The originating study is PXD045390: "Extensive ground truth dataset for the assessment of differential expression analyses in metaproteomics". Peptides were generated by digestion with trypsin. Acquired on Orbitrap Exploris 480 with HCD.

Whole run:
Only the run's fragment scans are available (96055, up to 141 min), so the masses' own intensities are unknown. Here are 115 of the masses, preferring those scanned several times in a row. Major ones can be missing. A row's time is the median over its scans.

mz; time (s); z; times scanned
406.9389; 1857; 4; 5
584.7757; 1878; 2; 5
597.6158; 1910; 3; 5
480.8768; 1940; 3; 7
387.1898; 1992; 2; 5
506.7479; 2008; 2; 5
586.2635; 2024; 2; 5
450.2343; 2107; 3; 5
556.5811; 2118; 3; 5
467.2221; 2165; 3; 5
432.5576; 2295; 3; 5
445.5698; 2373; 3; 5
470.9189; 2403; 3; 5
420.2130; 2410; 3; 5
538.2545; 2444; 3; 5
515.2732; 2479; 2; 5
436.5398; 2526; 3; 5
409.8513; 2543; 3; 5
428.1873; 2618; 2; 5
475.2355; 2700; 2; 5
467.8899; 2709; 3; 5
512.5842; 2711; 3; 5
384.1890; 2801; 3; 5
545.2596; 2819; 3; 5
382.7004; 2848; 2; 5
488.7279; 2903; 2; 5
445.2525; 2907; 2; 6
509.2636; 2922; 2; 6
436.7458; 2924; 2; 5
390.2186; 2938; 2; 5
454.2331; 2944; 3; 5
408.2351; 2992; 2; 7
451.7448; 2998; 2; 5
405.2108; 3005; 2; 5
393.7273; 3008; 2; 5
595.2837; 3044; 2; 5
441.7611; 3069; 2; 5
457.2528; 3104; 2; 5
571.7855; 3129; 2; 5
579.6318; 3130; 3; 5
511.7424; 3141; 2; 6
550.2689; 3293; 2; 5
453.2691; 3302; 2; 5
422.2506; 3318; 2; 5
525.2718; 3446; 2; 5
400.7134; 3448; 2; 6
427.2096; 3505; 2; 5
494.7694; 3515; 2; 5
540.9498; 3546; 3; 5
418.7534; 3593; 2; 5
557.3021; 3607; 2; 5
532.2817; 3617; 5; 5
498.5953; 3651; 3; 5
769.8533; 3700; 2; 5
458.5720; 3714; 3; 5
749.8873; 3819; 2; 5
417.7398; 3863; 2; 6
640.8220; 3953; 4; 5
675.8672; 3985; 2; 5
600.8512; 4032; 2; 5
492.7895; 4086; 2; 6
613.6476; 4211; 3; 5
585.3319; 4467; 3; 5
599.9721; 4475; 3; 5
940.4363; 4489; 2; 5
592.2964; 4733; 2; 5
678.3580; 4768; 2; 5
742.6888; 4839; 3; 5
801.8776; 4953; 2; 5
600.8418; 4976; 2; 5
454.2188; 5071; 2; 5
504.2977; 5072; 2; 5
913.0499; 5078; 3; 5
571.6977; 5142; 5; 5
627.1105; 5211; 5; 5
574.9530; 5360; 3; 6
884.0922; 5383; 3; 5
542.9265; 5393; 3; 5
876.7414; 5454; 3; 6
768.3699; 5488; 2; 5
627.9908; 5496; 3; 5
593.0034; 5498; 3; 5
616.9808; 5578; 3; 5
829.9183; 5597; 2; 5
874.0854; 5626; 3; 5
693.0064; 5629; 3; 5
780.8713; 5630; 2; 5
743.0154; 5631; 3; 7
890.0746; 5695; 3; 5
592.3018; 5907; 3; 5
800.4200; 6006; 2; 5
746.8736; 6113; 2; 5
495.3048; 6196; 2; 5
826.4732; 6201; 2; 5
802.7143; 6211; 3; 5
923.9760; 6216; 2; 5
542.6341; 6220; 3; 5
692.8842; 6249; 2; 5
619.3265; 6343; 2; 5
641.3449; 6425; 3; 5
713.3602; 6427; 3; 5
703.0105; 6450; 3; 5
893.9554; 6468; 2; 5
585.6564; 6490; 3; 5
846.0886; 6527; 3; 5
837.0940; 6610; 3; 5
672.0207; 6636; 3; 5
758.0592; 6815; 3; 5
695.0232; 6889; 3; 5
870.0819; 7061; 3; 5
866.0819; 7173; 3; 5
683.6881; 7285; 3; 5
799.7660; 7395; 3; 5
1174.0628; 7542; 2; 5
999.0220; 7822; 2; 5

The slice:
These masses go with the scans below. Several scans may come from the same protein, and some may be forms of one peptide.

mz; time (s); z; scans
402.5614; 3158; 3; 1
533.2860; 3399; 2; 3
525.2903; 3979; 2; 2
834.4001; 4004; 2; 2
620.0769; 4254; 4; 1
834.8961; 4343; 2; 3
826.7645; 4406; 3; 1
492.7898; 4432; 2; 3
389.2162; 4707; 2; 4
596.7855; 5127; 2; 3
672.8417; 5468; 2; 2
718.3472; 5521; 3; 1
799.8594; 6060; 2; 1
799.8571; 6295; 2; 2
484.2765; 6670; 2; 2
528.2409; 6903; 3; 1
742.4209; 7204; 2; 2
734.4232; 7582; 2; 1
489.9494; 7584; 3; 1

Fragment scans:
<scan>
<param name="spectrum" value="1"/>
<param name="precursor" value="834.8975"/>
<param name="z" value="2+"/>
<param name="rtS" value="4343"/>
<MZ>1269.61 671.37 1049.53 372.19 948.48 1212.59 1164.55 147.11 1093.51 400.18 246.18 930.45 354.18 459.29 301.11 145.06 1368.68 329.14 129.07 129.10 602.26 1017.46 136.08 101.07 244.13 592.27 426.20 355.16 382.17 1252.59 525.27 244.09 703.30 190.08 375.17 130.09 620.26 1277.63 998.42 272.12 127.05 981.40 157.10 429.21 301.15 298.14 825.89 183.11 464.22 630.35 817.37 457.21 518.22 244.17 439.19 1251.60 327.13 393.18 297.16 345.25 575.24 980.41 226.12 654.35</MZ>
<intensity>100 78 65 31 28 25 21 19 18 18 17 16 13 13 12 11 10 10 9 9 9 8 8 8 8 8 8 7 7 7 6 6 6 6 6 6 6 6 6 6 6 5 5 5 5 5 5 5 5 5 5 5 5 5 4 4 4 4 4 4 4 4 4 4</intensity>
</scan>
Match: GAN[+0.9840]GVGYTNYPDNVVK (confident, 98%)
Source protein: Pyruvate carboxylase (RL4638, Q1MAB7, Rhizobium johnstonii)
Peak assignments: 101.07 [a2]; 129.07 [b2]; 129.10 [y1-H2O]; 130.09 [y1-NH3]; 136.08 [Imm-Y]; 147.11 [y1]; 157.10 [internal GV]; 244.09 [b3]; 246.18 [y2]; 272.12 [internal N[+0.9840]GV]; 301.11 [b4]; 327.13 [internal PDN]; 329.14 [internal DNV]; 345.25 [y3]; 372.19 [a5]; 375.17 [internal NYP]; 382.17 [b5-H2O]; 400.18 [b5]; 426.20 [internal PDNV]; 429.21 [a6]; 439.19 [b6-H2O]; 457.21 [b6]; 459.29 [y4]; 525.27 [y9²⁺]; 592.27 [a7]; 602.26 [b7-H2O]; 620.26 [b7]; 654.35 [y6-NH3]; 671.37 [y6]; 703.30 [b8-H2O]; 825.89 [parent-H2O²⁺]; 948.48 [y8]; 980.41 [b10-H2O]; 981.40 [b10-NH3]; 998.42 [b10]; 1049.53 [y9]; 1212.59 [y10]; 1251.60 [y11-H2O]; 1252.59 [y11-NH3]; 1269.61 [y11]; 1368.68 [y12]

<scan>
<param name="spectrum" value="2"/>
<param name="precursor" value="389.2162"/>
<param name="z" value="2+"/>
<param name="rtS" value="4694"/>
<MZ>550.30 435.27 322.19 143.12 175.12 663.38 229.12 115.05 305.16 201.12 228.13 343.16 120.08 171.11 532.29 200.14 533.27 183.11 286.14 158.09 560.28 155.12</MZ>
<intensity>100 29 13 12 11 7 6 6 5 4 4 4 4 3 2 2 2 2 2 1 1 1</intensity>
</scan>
Match: GGIDLFR (probable, 95%)
Source protein: Pyruvate carboxylase (RL4638, Q1MAB7, Rhizobium johnstonii)
Peak assignments: 115.05 [b2]; 120.08 [Imm-F]; 143.12 [internal GI-CO]; 158.09 [y1-NH3]; 171.11 [internal GI]; 175.12 [y1]; 200.14 [a3]; 201.12 [internal ID-CO]; 228.13 [b3]; 229.12 [internal ID]; 286.14 [internal GID]; 305.16 [y2-NH3]; 322.19 [y2]; 343.16 [b4]; 435.27 [y3]; 533.27 [y4-NH3]; 550.30 [y4]; 663.38 [y5]

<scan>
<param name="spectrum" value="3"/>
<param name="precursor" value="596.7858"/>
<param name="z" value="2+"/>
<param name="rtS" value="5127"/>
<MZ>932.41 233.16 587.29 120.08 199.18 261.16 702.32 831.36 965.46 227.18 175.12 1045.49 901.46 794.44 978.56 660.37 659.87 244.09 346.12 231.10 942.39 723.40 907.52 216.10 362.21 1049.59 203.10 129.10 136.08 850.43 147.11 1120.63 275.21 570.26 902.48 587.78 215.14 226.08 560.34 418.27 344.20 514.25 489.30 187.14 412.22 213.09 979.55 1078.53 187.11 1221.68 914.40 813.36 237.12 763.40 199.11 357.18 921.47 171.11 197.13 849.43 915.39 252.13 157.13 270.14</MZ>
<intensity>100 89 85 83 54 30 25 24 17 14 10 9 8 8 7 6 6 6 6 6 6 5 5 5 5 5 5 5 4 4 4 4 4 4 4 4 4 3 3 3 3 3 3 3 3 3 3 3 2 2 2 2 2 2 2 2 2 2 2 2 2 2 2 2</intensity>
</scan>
Match: FLTEDPWER (confident, 99%)
Source protein: Pyruvate carboxylase (RL4638, Q1MAB7, Rhizobium johnstonii)
Peak assignments: 120.08 [Imm-F]; 175.12 [y1]; 187.14 [internal LT-CO]; 197.13 [internal LT-H2O]; 203.10 [internal TE-CO]; 213.09 [internal DP]; 215.14 [internal LT]; 231.10 [internal TE]; 233.16 [a2]; 261.16 [b2]; 344.20 [b3-H2O]; 346.12 [internal TED]; 362.21 [b3]; 514.25 [y8-H2O²⁺]; 570.26 [y4-NH3]; 587.29 [y4]; 587.78 [parent-H2O²⁺]; 702.32 [y5]; 813.36 [y6-H2O]; 831.36 [y6]; 914.40 [y7-H2O]; 932.41 [y7]; 1045.49 [y8]
Probable co-eluting peptide: LIDDM[+15.9949]VASALK (2+), giving 147.11 [y1]; 227.18 [b2]; 418.27 [y4]; 489.30 [y5]; 850.43 [y8]; 965.46 [y9]

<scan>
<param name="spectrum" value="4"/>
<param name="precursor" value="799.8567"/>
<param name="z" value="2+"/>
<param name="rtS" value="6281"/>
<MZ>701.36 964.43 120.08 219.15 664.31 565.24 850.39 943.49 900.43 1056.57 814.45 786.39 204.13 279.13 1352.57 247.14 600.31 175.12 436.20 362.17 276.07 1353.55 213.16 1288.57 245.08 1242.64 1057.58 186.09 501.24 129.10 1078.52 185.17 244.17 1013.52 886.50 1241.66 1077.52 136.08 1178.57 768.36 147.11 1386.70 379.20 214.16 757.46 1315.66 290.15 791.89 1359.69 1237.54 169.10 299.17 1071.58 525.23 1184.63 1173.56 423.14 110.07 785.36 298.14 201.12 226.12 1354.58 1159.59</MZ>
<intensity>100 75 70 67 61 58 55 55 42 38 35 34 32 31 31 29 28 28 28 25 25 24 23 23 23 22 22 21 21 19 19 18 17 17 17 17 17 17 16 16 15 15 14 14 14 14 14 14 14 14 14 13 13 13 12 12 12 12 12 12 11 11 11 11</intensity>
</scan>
Match: VFDC[+57.0215]LNWVENM[+15.9949]R (confident, 99%)
Source protein: Pyruvate carboxylase (RL4638, Q1MAB7, Rhizobium johnstonii)
Peak assignments: 120.08 [Imm-F]; 175.12 [y1]; 219.15 [a2]; 247.14 [b2]; 362.17 [b3]; 423.14 [internal FDC[+57.0215]]; 436.20 [y3]; 501.24 [y4-CH4SO]; 565.24 [y4]; 600.31 [y5-CH4SO]; 664.31 [y5]; 786.39 [y6-CH4SO]; 850.39 [y6]; 900.43 [y7-CH4SO]; 964.43 [y7]; 1077.52 [y8]; 1078.52 [y8 M+1]; 1237.54 [y9]; 1288.57 [y10-CH4SO]; 1352.57 [y10]

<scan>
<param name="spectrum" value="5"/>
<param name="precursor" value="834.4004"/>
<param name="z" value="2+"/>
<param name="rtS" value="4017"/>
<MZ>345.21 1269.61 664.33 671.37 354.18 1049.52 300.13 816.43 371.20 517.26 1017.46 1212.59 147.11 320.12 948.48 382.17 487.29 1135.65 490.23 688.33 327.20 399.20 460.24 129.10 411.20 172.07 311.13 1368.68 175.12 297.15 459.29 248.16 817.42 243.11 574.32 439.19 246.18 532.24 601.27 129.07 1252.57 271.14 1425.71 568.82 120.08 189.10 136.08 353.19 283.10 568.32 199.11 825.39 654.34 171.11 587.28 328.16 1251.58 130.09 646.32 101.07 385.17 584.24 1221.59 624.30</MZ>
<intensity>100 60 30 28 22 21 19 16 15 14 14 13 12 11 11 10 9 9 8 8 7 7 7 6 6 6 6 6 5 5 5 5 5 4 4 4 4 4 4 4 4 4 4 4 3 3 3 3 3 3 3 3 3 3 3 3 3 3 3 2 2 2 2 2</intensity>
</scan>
Relative to scan 1, this peptide measures about 0.99 Da lighter. Recurring here: that scan's y2, y4, y6, y8, y9, y10, y11 and y12. Shifted by that mass: that scan's b5 to 399.20.
Match: GANGVGYTNYPDNVVK (confident, 99%)
Source protein: Pyruvate carboxylase (RL4638, Q1MAB7, Rhizobium johnstonii)
Peak assignments: 101.07 [a2]; 129.07 [b2]; 129.10 [y1-H2O]; 130.09 [y1-NH3]; 136.08 [Imm-Y]; 147.11 [y1]; 172.07 [internal NG]; 243.11 [b3]; 246.18 [y2]; 271.14 [internal NGV]; 283.10 [b4-NH3]; 300.13 [b4]; 371.20 [a5]; 382.17 [b5-NH3]; 399.20 [b5]; 439.19 [b6-NH3]; 459.29 [y4]; 574.32 [y5]; 601.27 [b7-H2O]; 654.34 [y6-NH3]; 671.37 [y6]; 816.43 [y7-H2O]; 817.42 [y7-NH3]; 825.39 [parent-H2O²⁺]; 948.48 [y8]; 1049.52 [y9]; 1212.59 [y10]; 1251.58 [y11-H2O]; 1252.57 [y11-NH3]; 1269.61 [y11]; 1368.68 [y12]; 1425.71 [y13]

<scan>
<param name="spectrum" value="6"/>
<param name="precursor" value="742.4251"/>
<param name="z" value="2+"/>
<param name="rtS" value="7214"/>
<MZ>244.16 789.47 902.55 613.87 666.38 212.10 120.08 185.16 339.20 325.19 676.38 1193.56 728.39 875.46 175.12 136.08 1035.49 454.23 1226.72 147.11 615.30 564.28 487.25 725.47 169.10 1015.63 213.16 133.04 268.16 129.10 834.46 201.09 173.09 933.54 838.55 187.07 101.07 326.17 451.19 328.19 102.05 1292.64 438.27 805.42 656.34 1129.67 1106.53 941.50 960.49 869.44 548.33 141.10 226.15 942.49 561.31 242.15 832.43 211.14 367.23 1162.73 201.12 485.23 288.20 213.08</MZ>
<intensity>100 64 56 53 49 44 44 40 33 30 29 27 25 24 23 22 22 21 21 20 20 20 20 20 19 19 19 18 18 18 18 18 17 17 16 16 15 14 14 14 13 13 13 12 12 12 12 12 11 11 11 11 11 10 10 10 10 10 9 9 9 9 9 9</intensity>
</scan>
Match: EGAPNLLLQM[+15.9949]LLR (probable, 90%)
Source protein: Pyruvate carboxylase (RL4638, Q1MAB7, Rhizobium johnstonii)
Peak assignments: 101.07 [Imm-Q]; 102.05 [a1]; 175.12 [y1]; 187.07 [b2]; 288.20 [y2]; 325.19 [internal PNL]; 438.27 [internal PNLL]; 451.19 [b5-H2O]; 548.33 [y4]; 564.28 [b6-H2O]; 613.87 [y10²⁺]; 676.38 [y5]; 725.47 [y6-CH4SO]; 789.47 [y6]; 838.55 [y7-CH4SO]; 902.55 [y7]; 1015.63 [y8]; 1129.67 [y9]; 1162.73 [y10-CH4SO]; 1226.72 [y10]

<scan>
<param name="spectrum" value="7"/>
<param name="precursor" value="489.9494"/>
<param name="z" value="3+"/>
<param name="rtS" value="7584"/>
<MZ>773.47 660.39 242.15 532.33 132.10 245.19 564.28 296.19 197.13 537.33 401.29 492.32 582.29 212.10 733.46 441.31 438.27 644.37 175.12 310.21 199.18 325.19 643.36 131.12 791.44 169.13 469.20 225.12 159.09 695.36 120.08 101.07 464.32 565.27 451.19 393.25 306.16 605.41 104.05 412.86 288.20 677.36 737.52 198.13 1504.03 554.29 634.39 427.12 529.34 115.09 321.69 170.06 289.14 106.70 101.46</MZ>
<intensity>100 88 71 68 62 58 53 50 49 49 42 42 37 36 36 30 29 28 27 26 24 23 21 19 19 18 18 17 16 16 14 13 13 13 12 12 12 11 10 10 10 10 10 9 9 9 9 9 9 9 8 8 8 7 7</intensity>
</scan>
Against scan 6, the neutral mass is about 16.01 Da lighter. The peaks in common include that scan's y1 and y2. Shifted by that mass: that scan's y4 to 532.33, y5 to 660.39, y6 to 773.47.
Match: EGAPNLLLQMLLR (confident, 99%)
Source protein: Pyruvate carboxylase (RL4638, Q1MAB7, Rhizobium johnstonii)
Peak assignments: 101.07 [Imm-Q]; 104.05 [Imm-M]; 175.12 [y1]; 288.20 [y2]; 325.19 [internal PNL]; 401.29 [y3]; 438.27 [internal PNLL]; 451.19 [b5-H2O]; 469.20 [b5]; 532.33 [y4]; 554.29 [a6]; 564.28 [b6-H2O]; 582.29 [b6]; 643.36 [y5-NH3]; 660.39 [y5]; 677.36 [b7-H2O]; 695.36 [b7]; 773.47 [y6]

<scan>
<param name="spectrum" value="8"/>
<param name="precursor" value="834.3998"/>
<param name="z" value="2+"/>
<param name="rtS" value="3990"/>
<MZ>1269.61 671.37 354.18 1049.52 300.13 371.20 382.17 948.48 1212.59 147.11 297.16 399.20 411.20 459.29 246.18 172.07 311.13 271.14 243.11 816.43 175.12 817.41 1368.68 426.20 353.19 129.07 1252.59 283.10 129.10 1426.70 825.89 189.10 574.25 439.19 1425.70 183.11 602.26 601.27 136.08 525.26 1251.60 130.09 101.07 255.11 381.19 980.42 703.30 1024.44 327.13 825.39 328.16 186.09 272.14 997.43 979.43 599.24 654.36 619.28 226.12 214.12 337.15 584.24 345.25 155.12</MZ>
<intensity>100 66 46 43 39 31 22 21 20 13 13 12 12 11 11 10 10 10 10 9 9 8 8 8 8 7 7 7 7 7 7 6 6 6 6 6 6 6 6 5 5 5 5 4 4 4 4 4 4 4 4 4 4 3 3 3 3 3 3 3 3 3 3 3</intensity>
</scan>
The same precursor as scan 5 and at about the same time. Shared peaks include that scan's y4, y6, y8, y9, y10, y11, y12 and y13.
Match: GANGVGYTNYPDNVVK (probable, 90%)
Source protein: Pyruvate carboxylase (RL4638, Q1MAB7, Rhizobium johnstonii)
Peak assignments: 101.07 [a2]; 129.07 [b2]; 129.10 [y1-H2O]; 130.09 [y1-NH3]; 136.08 [Imm-Y]; 147.11 [y1]; 172.07 [internal NG]; 186.09 [internal AN]; 214.12 [internal NV]; 243.11 [b3]; 246.18 [y2]; 271.14 [internal NGV]; 272.14 [a4]; 283.10 [b4-NH3]; 300.13 [b4]; 327.13 [internal PDN]; 328.16 [internal NGVG]; 345.25 [y3]; 371.20 [a5]; 381.19 [b5-H2O]; 382.17 [b5-NH3]; 399.20 [b5]; 426.20 [internal PDNV]; 439.19 [b6-NH3]; 459.29 [y4]; 525.26 [y9²⁺]; 601.27 [b7-H2O]; 602.26 [b7-NH3]; 619.28 [b7]; 671.37 [y6]; 703.30 [b8-NH3]; 816.43 [y7-H2O]; 817.41 [y7-NH3]; 825.39 [parent-H2O²⁺]; 825.89 [parent-NH3²⁺]; 948.48 [y8]; 979.43 [b10-H2O]; 980.42 [b10-NH3]; 997.43 [b10]; 1049.52 [y9]; 1212.59 [y10]; 1251.60 [y11-H2O]; 1252.59 [y11-NH3]; 1269.61 [y11]; 1368.68 [y12]; 1425.70 [y13]; 1426.70 [y13 M+1]

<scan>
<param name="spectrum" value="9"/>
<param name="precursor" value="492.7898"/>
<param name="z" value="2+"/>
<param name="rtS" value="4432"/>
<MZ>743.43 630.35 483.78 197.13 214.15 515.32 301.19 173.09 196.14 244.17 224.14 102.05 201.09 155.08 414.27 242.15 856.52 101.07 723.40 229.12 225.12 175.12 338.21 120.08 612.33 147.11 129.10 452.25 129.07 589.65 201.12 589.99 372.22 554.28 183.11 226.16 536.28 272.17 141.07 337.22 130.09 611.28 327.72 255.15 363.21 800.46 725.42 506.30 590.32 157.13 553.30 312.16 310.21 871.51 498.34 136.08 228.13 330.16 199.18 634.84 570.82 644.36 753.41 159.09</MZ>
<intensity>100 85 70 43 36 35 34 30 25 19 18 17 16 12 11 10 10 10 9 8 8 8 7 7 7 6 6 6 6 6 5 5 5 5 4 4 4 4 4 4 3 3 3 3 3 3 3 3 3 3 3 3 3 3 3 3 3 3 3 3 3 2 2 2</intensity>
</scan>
Match: QLLDTLGPK (confident, 99%)
Source protein: Pyruvate carboxylase (RL4638, Q1MAB7, Rhizobium johnstonii)
Peak assignments: 101.07 [a1]; 129.10 [y1-H2O]; 130.09 [y1-NH3]; 147.11 [y1]; 155.08 [internal GP]; 201.12 [internal LD-CO]; 214.15 [a2]; 224.14 [b2-H2O]; 225.12 [b2-NH3]; 226.16 [y2-H2O]; 229.12 [internal LD]; 242.15 [b2]; 244.17 [y2]; 301.19 [y3]; 312.16 [internal LDT-H2O]; 330.16 [internal LDT]; 337.22 [b3-H2O]; 338.21 [b3-NH3]; 363.21 [y7-H2O²⁺]; 372.22 [y7²⁺]; 414.27 [y4]; 452.25 [b4-H2O]; 483.78 [parent-H2O²⁺]; 515.32 [y5]; 553.30 [b5-H2O]; 554.28 [b5-NH3]; 612.33 [y6-H2O]; 630.35 [y6]; 723.40 [b7-H2O]; 725.42 [y7-H2O]; 743.43 [y7]; 856.52 [y8]

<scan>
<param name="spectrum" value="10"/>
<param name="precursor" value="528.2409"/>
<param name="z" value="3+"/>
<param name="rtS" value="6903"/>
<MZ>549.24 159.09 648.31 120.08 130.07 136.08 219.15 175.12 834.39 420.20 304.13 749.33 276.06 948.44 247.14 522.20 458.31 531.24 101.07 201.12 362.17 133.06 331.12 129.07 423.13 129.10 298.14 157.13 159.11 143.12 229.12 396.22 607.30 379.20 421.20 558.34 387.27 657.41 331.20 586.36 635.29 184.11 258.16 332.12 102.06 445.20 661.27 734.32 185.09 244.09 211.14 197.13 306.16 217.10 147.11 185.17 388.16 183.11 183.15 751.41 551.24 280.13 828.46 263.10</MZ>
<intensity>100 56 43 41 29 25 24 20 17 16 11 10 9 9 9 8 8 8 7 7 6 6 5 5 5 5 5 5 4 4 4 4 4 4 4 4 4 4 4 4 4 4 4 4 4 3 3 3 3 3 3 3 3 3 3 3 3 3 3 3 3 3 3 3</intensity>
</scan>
Compared with scan 4, the neutral mass is about 16.00 Da lighter. Shared peaks include scan 4's b2, b3 and y1. Shifted by that mass: scan 4's y3 to 420.20, y4 to 549.24, y5 to 648.31, y6 to 834.39, y7 to 948.44.
Match: VFDC[+57.0215]LNWVENMR (confident, 99%)
Source protein: Pyruvate carboxylase (RL4638, Q1MAB7, Rhizobium johnstonii)
Peak assignments: 102.06 [Imm-E]; 120.08 [Imm-F]; 159.09 [Imm-W]; 175.12 [y1]; 201.12 [internal VE-CO]; 219.15 [a2]; 229.12 [internal VE]; 244.09 [internal EN]; 247.14 [b2]; 263.10 [internal FD]; 276.06 [internal DC[+57.0215]]; 306.16 [y2]; 362.17 [b3]; 388.16 [internal C[+57.0215]LN]; 420.20 [y3]; 423.13 [internal FDC[+57.0215]]; 522.20 [b4]; 531.24 [y4-H2O]; 549.24 [y4]; 607.30 [a5]; 635.29 [b5]; 648.31 [y5]; 749.33 [b6]; 834.39 [y6]; 948.44 [y7]

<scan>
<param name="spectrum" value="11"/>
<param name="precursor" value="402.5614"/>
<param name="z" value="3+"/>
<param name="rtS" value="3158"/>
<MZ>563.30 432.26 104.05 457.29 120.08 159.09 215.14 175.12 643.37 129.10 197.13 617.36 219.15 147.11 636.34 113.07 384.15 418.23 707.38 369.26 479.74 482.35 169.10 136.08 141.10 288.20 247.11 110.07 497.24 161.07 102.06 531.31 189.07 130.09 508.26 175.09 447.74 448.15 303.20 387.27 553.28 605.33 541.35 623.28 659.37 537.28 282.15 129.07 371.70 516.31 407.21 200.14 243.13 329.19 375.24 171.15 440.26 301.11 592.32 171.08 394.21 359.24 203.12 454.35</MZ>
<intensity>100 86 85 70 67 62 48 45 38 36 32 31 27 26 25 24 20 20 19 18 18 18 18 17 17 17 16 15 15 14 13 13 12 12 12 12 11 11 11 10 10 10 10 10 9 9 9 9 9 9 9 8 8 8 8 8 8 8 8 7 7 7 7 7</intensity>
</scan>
Match: RVLLTDTTMR (confident, 99%)
Source protein: Pyruvate carboxylase (RL4638, Q1MAB7, Rhizobium johnstonii)
Peak assignments: 104.05 [Imm-M]; 120.08 [b2-NH3²⁺]; 175.12 [y1]; 369.26 [b3]; 407.21 [y3]; 454.35 [a4]; 482.35 [b4]; 508.26 [y4]; 623.28 [y5]

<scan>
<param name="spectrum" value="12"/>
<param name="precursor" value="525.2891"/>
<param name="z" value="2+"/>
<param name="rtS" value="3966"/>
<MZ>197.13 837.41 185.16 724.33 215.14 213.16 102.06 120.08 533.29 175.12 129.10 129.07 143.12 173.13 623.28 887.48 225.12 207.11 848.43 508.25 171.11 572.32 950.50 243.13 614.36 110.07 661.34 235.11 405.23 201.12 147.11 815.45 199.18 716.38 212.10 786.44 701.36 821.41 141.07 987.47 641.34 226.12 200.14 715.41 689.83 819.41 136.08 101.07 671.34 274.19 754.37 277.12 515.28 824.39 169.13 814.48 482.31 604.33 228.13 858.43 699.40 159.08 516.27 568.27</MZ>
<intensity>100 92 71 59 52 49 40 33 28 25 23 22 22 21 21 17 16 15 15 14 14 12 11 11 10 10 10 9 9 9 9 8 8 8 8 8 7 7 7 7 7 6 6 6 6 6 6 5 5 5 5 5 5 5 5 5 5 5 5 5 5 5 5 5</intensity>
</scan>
Against scan 11, the neutral mass is about 156.10 Da lighter. Shared peaks include scan 11's y1, y4 and y5. Moved by the same mass: that scan's b3 to 213.16 (b2 here).
Match: VLLTDTTMR (confident, 98%)
Source protein: Pyruvate carboxylase (RL4638, Q1MAB7, Rhizobium johnstonii)
Peak assignments: 175.12 [y1]; 185.16 [a2]; 213.16 [b2]; 508.25 [y4]; 623.28 [y5]; 724.33 [y6]; 819.41 [y7-H2O]; 837.41 [y7]; 950.50 [y8]

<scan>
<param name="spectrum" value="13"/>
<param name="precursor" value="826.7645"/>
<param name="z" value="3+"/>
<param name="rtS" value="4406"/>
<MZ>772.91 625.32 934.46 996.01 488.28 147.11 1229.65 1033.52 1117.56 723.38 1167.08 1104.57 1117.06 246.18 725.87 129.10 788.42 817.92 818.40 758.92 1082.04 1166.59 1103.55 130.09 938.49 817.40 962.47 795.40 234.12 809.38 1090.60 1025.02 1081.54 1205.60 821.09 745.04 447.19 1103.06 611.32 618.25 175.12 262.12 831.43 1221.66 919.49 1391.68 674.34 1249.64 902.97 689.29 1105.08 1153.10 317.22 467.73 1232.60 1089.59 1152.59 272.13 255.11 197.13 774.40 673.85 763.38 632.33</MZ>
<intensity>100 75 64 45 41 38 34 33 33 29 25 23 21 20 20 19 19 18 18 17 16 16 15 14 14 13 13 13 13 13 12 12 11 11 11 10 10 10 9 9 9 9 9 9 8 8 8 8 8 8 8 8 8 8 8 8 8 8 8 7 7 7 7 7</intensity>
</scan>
Match: DRPRPLENAAEPVVPYAN[+0.9840]GNAVK (confident, 99%)
Source protein: Pyruvate carboxylase (RL4638, Q1MAB7, Rhizobium johnstonii)
Peak assignments: 129.10 [y1-H2O]; 130.09 [y1-NH3]; 147.11 [y1]; 197.13 [internal PV]; 246.18 [y2]; 255.11 [b2-NH3]; 272.13 [b2]; 317.22 [y3]; 447.19 [internal PYAN[+0.9840]]; 467.73 [y9²⁺]; 488.28 [y5]; 618.25 [internal PYAN[+0.9840]GN]; 625.32 [b11²⁺]; 673.85 [b12²⁺]; 674.34 [y7]; 723.38 [b13²⁺]; 772.91 [b14²⁺]; 788.42 [y22³⁺]; 821.09 [parent-NH3³⁺]; 902.97 [b16²⁺]; 934.46 [y9]; 938.49 [b17²⁺]; 996.01 [b18²⁺]; 1081.54 [b20²⁺]; 1082.04 [b20²⁺ M+1]; 1103.55 [b10-NH3]; 1117.06 [b21²⁺]; 1117.56 [b21²⁺ M+1]; 1166.59 [b22²⁺]; 1167.08 [b22²⁺ M+1]; 1229.65 [y12]; 1232.60 [b11-NH3]; 1249.64 [b11]

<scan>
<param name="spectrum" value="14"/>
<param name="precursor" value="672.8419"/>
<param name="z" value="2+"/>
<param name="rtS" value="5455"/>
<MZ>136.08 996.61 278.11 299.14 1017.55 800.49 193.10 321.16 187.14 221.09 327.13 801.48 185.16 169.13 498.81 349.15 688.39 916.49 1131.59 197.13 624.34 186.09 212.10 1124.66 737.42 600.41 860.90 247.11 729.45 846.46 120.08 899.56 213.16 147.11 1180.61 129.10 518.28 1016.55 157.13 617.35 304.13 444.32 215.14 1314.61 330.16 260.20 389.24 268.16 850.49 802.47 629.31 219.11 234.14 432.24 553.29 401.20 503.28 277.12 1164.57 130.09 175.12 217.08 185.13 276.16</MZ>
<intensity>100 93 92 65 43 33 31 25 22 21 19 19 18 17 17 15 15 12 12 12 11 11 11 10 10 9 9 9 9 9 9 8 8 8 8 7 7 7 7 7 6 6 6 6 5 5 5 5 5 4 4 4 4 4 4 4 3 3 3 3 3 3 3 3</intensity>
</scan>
Match: YYTDLAVELEK via the M+1 peak (confident, 99%)
Source protein: Pyruvate carboxylase (RL4638, Q1MAB7, Rhizobium johnstonii)
Peak assignments: 129.10 [y1-H2O]; 130.09 [y1-NH3]; 136.08 [Imm-Y]; 147.11 [y1]; 276.16 [y2]; 299.14 [a2]; 327.13 [b2]; 330.16 [internal TDL]; 389.24 [y3]; 518.28 [y4]; 617.35 [y5]; 688.39 [y6]; 801.48 [y7]; 916.49 [y8]; 1017.55 [y9]; 1180.61 [y10]

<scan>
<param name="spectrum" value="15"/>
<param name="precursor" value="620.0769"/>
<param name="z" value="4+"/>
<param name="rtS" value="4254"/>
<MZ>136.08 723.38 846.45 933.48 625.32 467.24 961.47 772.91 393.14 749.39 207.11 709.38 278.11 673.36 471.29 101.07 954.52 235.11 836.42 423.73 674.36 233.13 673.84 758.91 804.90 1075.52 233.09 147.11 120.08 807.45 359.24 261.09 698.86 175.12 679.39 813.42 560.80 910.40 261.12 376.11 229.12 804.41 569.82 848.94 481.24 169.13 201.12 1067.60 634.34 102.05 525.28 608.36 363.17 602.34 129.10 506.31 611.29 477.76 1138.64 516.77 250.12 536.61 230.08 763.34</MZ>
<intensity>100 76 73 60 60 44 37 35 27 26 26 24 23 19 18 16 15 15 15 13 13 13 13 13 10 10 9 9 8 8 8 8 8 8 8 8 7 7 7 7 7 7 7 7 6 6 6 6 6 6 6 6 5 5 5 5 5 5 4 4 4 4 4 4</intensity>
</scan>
Against scan 13, the neutral mass is about 0.99 Da lighter. Recurring here: that scan's b11²⁺, b12²⁺, b13²⁺, b14²⁺ and y1. Shifted by that mass, divided by the ion's charge: scan 13's y9 to 933.48, y9²⁺ to 467.24.
Match: DRPRPLENAAEPVVPYANGNAVK (probable, 90%)
Source protein: Pyruvate carboxylase (RL4638, Q1MAB7, Rhizobium johnstonii)
Peak assignments: 102.05 [Imm-E]; 129.10 [y1-H2O]; 136.08 [Imm-Y]; 147.11 [y1]; 207.11 [internal YA-CO]; 233.13 [internal PY-CO]; 235.11 [internal YA]; 261.12 [internal PY]; 467.24 [y9²⁺]; 516.77 [y10²⁺]; 560.80 [b10²⁺]; 625.32 [b11²⁺]; 673.36 [y7]; 673.84 [b12²⁺]; 723.38 [b13²⁺]; 772.91 [b14²⁺]; 836.42 [y8]; 933.48 [y9]
Probable co-eluting peptide: YNDPENFALR (2+), giving 175.12 [y1]; 278.11 [b2]; 359.24 [y3]; 393.14 [b3]; 506.31 [y4]; 749.39 [y6]; 846.45 [y7]; 961.47 [y8]; 1075.52 [y9]

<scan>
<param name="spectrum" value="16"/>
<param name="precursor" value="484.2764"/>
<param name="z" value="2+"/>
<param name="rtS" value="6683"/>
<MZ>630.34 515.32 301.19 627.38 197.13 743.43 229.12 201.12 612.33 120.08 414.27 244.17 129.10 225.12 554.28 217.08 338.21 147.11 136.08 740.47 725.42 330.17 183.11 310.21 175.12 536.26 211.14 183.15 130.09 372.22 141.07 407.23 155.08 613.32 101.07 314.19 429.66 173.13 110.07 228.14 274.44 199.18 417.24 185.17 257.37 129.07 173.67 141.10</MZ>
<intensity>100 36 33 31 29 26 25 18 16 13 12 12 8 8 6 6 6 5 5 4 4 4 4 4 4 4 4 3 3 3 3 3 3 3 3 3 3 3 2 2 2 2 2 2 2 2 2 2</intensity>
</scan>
Compared with scan 9, this peptide measures about 17.03 Da lighter. Shared peaks include that scan's y1, y2, y3, y4, y5, y6, y7 and y7²⁺. Shifted by that mass: scan 9's b2 to 225.12.
Match: [-17.0265]-QLLDTLGPK (confident, 99%)
Source protein: Pyruvate carboxylase (RL4638, Q1MAB7, Rhizobium johnstonii)
Peak assignments: 101.07 [Imm-Q]; 129.10 [y1-H2O]; 130.09 [y1-NH3]; 147.11 [y1]; 155.08 [internal GP]; 197.13 [a2]; 201.12 [internal LD-CO]; 217.08 [internal DT]; 225.12 [b2]; 229.12 [internal LD]; 244.17 [y2]; 301.19 [y3]; 310.21 [a3]; 330.17 [internal LDT]; 338.21 [b3]; 372.22 [y7²⁺]; 414.27 [y4]; 515.32 [y5]; 554.28 [b5]; 612.33 [y6-H2O]; 613.32 [y6-NH3]; 630.34 [y6]; 725.42 [y7-H2O]; 743.43 [y7]

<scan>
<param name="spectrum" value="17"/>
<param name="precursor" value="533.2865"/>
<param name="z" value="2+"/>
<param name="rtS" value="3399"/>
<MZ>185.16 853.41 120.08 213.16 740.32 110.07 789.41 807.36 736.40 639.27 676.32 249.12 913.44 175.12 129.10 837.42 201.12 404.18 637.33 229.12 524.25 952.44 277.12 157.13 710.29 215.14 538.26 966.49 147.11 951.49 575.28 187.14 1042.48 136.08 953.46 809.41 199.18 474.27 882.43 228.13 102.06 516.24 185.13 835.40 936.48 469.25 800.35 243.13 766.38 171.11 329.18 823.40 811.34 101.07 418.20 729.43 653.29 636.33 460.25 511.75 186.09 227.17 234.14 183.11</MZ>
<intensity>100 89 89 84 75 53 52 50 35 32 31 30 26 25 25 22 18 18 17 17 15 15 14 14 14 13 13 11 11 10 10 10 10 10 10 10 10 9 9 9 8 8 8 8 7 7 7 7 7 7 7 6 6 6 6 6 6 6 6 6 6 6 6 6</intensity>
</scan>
Against scan 12, the neutral mass is about 15.99 Da heavier. The peaks in common include that scan's b2 and y1. Moved by the same mass: scan 12's y4 to 524.25, y5 to 639.27, y6 to 740.32, y7 to 853.41, y8 to 966.49.
Match: VLLTDTTM[+15.9949]R (confident, 98%)
Source protein: Pyruvate carboxylase (RL4638, Q1MAB7, Rhizobium johnstonii)
Peak assignments: 175.12 [y1]; 185.16 [a2]; 213.16 [b2]; 418.20 [y7-H2O²⁺]; 460.25 [y4-CH4SO]; 524.25 [y4]; 575.28 [y5-CH4SO]; 639.27 [y5]; 676.32 [y6-CH4SO]; 740.32 [y6]; 789.41 [y7-CH4SO]; 835.40 [y7-H2O]; 853.41 [y7]; 966.49 [y8]

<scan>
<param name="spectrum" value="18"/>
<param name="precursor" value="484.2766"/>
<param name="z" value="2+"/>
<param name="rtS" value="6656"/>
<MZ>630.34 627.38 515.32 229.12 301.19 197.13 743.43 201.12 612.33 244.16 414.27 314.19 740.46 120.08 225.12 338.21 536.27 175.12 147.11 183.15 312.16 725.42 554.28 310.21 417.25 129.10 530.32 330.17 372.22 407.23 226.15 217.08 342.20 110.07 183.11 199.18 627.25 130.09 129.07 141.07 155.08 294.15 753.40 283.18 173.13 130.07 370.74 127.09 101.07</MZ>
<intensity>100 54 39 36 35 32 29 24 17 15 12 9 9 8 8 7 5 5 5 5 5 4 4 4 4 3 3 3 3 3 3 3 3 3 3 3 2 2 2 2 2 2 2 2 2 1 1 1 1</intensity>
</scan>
The same precursor as scan 16 and at about the same time. Recurring here: that scan's y1, y2, y3, y4, y5, y6, y7 and y7²⁺.
Match: [-17.0265]-QLLDTLGPK (confident, 99%)
Source protein: Pyruvate carboxylase (RL4638, Q1MAB7, Rhizobium johnstonii)
Peak assignments: 101.07 [Imm-Q]; 127.09 [internal GP-CO]; 129.10 [y1-H2O]; 130.09 [y1-NH3]; 147.11 [y1]; 155.08 [internal GP]; 197.13 [a2]; 201.12 [internal LD-CO]; 217.08 [internal DT]; 225.12 [b2]; 226.15 [y2-H2O]; 229.12 [internal LD]; 244.16 [y2]; 283.18 [y3-H2O]; 301.19 [y3]; 310.21 [a3]; 312.16 [internal LDT-H2O]; 330.17 [internal LDT]; 338.21 [b3]; 342.20 [internal LLD]; 372.22 [y7²⁺]; 414.27 [y4]; 515.32 [y5]; 536.27 [b5-H2O]; 554.28 [b5]; 612.33 [y6-H2O]; 630.34 [y6]; 725.42 [y7-H2O]; 743.43 [y7]

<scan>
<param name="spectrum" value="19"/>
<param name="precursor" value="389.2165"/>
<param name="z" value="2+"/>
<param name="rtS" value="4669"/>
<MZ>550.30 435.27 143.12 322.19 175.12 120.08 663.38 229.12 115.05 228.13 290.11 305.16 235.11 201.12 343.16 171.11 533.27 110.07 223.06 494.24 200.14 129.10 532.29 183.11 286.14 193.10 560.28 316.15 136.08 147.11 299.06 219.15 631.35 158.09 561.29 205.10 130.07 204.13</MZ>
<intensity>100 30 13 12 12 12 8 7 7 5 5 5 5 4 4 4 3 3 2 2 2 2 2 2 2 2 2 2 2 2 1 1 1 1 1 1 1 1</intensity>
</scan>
Same precursor as scan 2 and at about the same time. Recurring here: that scan's b2, b3, b4, y1, y2, y3, y4 and y5.
Match: GGIDLFR (confident, 99%)
Source protein: Pyruvate carboxylase (RL4638, Q1MAB7, Rhizobium johnstonii)
Peak assignments: 115.05 [b2]; 120.08 [Imm-F]; 143.12 [internal GI-CO]; 158.09 [y1-NH3]; 171.11 [internal GI]; 175.12 [y1]; 200.14 [a3]; 201.12 [internal ID-CO]; 228.13 [b3]; 229.12 [internal ID]; 286.14 [internal GID]; 305.16 [y2-NH3]; 322.19 [y2]; 343.16 [b4]; 435.27 [y3]; 532.29 [y4-H2O]; 533.27 [y4-NH3]; 550.30 [y4]; 663.38 [y5]

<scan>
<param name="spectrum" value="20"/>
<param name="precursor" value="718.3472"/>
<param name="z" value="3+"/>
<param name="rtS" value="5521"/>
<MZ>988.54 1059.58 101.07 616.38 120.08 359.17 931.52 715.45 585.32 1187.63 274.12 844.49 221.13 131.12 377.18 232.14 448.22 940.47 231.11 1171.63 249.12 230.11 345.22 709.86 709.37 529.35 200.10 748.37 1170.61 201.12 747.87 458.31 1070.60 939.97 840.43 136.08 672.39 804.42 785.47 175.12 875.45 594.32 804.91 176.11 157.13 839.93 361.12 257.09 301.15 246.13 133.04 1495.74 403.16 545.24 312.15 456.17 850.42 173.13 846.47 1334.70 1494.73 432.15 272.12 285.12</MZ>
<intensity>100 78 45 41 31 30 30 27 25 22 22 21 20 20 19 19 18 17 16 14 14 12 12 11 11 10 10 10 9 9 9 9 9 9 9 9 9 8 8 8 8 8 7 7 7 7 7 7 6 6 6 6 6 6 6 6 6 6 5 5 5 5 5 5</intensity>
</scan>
Match: LC[+57.0215]EAAIC[+57.0215]YTGDILNSARPK via the M+1 peak (unlikely, 35%)
Source protein: Pyruvate carboxylase (RL4638, Q1MAB7, Rhizobium johnstonii), if the peptide is right
Peak assignments: 133.04 [Imm-C(cam)]; 136.08 [Imm-Y]; 246.13 [a2]; 274.12 [b2]; 403.16 [b3]; 545.24 [b5]; 672.39 [y6]; 747.87 [y13²⁺]; 748.37 [y13²⁺ M+1]; 785.47 [y7]; 804.42 [y14²⁺]; 839.93 [y15²⁺]; 840.43 [y15²⁺ M+1]; 875.45 [y16²⁺]; 939.97 [y17²⁺]; 940.47 [y17²⁺ M+1]; 1070.60 [y10]; 1171.63 [y11]; 1334.70 [y12]; 1494.73 [y13]; 1495.74 [y13 M+1]

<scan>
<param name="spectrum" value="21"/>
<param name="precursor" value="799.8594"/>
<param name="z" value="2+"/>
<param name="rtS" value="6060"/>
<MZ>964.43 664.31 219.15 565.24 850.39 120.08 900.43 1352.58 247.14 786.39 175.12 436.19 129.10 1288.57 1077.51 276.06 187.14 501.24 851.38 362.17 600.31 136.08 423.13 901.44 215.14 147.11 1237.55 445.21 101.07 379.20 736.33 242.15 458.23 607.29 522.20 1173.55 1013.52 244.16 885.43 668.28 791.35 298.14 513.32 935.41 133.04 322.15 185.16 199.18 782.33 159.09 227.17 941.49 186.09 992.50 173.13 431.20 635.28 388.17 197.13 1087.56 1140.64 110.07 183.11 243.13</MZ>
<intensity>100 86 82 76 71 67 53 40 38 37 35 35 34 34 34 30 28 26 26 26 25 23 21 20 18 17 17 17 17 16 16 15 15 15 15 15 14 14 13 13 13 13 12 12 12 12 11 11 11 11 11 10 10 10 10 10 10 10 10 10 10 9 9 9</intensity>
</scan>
The same precursor as scan 4, but 4 min earlier. Recurring here: that scan's y3, y4, y5, y6, y7, y8, y9 and y10.
Match: VFDC[+57.0215]LNWVENM[+15.9949]R (confident, 99%)
Source protein: Pyruvate carboxylase (RL4638, Q1MAB7, Rhizobium johnstonii)
Peak assignments: 120.08 [Imm-F]; 133.04 [Imm-C(cam)]; 159.09 [Imm-W]; 175.12 [y1]; 219.15 [a2]; 247.14 [b2]; 276.06 [internal DC[+57.0215]]; 322.15 [y2]; 362.17 [b3]; 388.17 [internal C[+57.0215]LN]; 423.13 [internal FDC[+57.0215]]; 436.19 [y3]; 501.24 [y4-CH4SO]; 522.20 [b4]; 565.24 [y4]; 600.31 [y5-CH4SO]; 607.29 [a5]; 635.28 [b5]; 664.31 [y5]; 668.28 [y10-NH3²⁺]; 786.39 [y6-CH4SO]; 791.35 [parent-NH3²⁺]; 850.39 [y6]; 900.43 [y7-CH4SO]; 935.41 [b7]; 964.43 [y7]; 1013.52 [y8-CH4SO]; 1077.51 [y8]; 1173.55 [y9-CH4SO]; 1237.55 [y9]; 1288.57 [y10-CH4SO]; 1352.58 [y10]

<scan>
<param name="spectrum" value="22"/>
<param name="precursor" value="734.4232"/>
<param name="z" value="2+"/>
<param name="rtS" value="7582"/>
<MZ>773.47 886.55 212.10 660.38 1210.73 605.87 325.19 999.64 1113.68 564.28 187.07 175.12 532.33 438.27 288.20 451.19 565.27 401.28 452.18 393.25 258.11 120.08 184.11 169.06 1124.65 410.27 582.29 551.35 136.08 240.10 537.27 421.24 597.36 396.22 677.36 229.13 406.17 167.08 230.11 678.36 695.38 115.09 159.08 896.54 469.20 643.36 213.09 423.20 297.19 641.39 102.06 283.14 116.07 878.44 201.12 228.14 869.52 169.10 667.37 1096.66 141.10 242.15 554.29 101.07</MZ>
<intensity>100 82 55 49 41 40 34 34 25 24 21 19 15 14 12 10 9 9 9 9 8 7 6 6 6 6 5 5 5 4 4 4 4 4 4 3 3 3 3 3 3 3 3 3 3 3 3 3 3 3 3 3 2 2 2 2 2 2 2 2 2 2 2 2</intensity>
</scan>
The same neutral mass as scan 7, at another charge and at about the same time. Shared peaks include scan 7's b6, b7, y1, y2, y3, y4, y5 and y6.
Match: EGAPNLLLQMLLR (confident, 99%)
Source protein: Pyruvate carboxylase (RL4638, Q1MAB7, Rhizobium johnstonii)
Peak assignments: 101.07 [Imm-Q]; 102.06 [a1]; 141.10 [internal AP-CO]; 159.08 [a2]; 169.06 [b2-H2O]; 169.10 [internal AP]; 175.12 [y1]; 184.11 [internal PN-CO]; 187.07 [b2]; 212.10 [internal PN]; 228.14 [internal NL]; 230.11 [a3]; 240.10 [b3-H2O]; 242.15 [internal LQ]; 258.11 [b3]; 283.14 [internal APN]; 288.20 [y2]; 325.19 [internal PNL]; 396.22 [internal APNL]; 401.28 [y3]; 438.27 [internal PNLL]; 451.19 [b5-H2O]; 452.18 [b5-NH3]; 469.20 [b5]; 532.33 [y4]; 551.35 [internal PNLLL]; 554.29 [a6]; 564.28 [b6-H2O]; 582.29 [b6]; 597.36 [y10-NH3²⁺]; 605.87 [y10²⁺]; 641.39 [y11²⁺]; 643.36 [y5-NH3]; 660.38 [y5]; 667.37 [a7]; 677.36 [b7-H2O]; 695.38 [b7]; 773.47 [y6]; 869.52 [y7-NH3]; 886.55 [y7]; 999.64 [y8]; 1096.66 [y9-NH3]; 1113.68 [y9]; 1210.73 [y10]

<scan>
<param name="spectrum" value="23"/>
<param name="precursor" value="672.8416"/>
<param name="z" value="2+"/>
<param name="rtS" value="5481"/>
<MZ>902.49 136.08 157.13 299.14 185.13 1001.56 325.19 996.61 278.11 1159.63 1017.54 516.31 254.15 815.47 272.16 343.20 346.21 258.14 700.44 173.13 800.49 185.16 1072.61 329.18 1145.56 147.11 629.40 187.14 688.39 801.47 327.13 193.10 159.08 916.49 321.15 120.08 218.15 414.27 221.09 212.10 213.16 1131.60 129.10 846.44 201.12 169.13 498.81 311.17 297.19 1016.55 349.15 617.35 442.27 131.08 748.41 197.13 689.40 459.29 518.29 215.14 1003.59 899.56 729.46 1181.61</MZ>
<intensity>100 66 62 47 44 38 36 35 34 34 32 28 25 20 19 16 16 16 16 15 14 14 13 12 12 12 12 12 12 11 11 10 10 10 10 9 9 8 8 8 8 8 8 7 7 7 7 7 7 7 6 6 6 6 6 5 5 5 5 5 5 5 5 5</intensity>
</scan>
Match: YYTDLAVELEK via the M+1 peak (confident, 98%)
Source protein: Pyruvate carboxylase (RL4638, Q1MAB7, Rhizobium johnstonii)
Peak assignments: 129.10 [y1-H2O]; 136.08 [Imm-Y]; 147.11 [y1]; 258.14 [y2-H2O]; 299.14 [a2]; 327.13 [b2]; 518.29 [y4]; 617.35 [y5]; 688.39 [y6]; 801.47 [y7]; 916.49 [y8]; 1017.54 [y9]

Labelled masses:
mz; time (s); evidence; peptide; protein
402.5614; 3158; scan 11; RVLLTDTTMR; Pyruvate carboxylase (Q1MAB7)
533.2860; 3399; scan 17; VLLTDTTM[+15.9949]R; Pyruvate carboxylase (Q1MAB7)
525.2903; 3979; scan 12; VLLTDTTMR; Pyruvate carboxylase (Q1MAB7)
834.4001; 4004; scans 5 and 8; GANGVGYTNYPDNVVK; Pyruvate carboxylase (Q1MAB7)
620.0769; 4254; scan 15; DRPRPLENAAEPVVPYANGNAVK; Pyruvate carboxylase (Q1MAB7)
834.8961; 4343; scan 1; GAN[+0.9840]GVGYTNYPDNVVK; Pyruvate carboxylase (Q1MAB7)
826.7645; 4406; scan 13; DRPRPLENAAEPVVPYAN[+0.9840]GNAVK; Pyruvate carboxylase (Q1MAB7)
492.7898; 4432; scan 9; QLLDTLGPK; Pyruvate carboxylase (Q1MAB7)
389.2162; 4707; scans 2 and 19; GGIDLFR; Pyruvate carboxylase (Q1MAB7)
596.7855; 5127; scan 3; FLTEDPWER; Pyruvate carboxylase (Q1MAB7)
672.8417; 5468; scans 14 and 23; YYTDLAVELEK via the M+1 peak; Pyruvate carboxylase (Q1MAB7)
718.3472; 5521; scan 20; LC[+57.0215]EAAIC[+57.0215]YTGDILNSARPK via the M+1 peak (only a guess); Pyruvate carboxylase (Q1MAB7), if the peptide is right
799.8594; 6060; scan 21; VFDC[+57.0215]LNWVENM[+15.9949]R; Pyruvate carboxylase (Q1MAB7)
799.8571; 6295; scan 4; VFDC[+57.0215]LNWVENM[+15.9949]R; Pyruvate carboxylase (Q1MAB7)
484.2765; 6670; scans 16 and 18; [-17.0265]-QLLDTLGPK; Pyruvate carboxylase (Q1MAB7)
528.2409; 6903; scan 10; VFDC[+57.0215]LNWVENMR; Pyruvate carboxylase (Q1MAB7)
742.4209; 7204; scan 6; EGAPNLLLQM[+15.9949]LLR; Pyruvate carboxylase (Q1MAB7)
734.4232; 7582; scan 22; EGAPNLLLQMLLR; Pyruvate carboxylase (Q1MAB7)
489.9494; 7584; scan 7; EGAPNLLLQMLLR; Pyruvate carboxylase (Q1MAB7)

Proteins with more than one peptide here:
- Scans 1, 2, 3, 4, 5, 6, 7, 8, 9, 10, 11, 12, 13, 14, 15, 16, 17, 18, 19, 21, 22 and 23: 10 peptides of Pyruvate carboxylase (RL4638, Q1MAB7, Rhizobium johnstonii). These scans cover residues 493-515, 520-528, 539-548, 595-603, 609-637, 646-664 and 699-709 of its 1154 residues. Scan 20 may belong here too.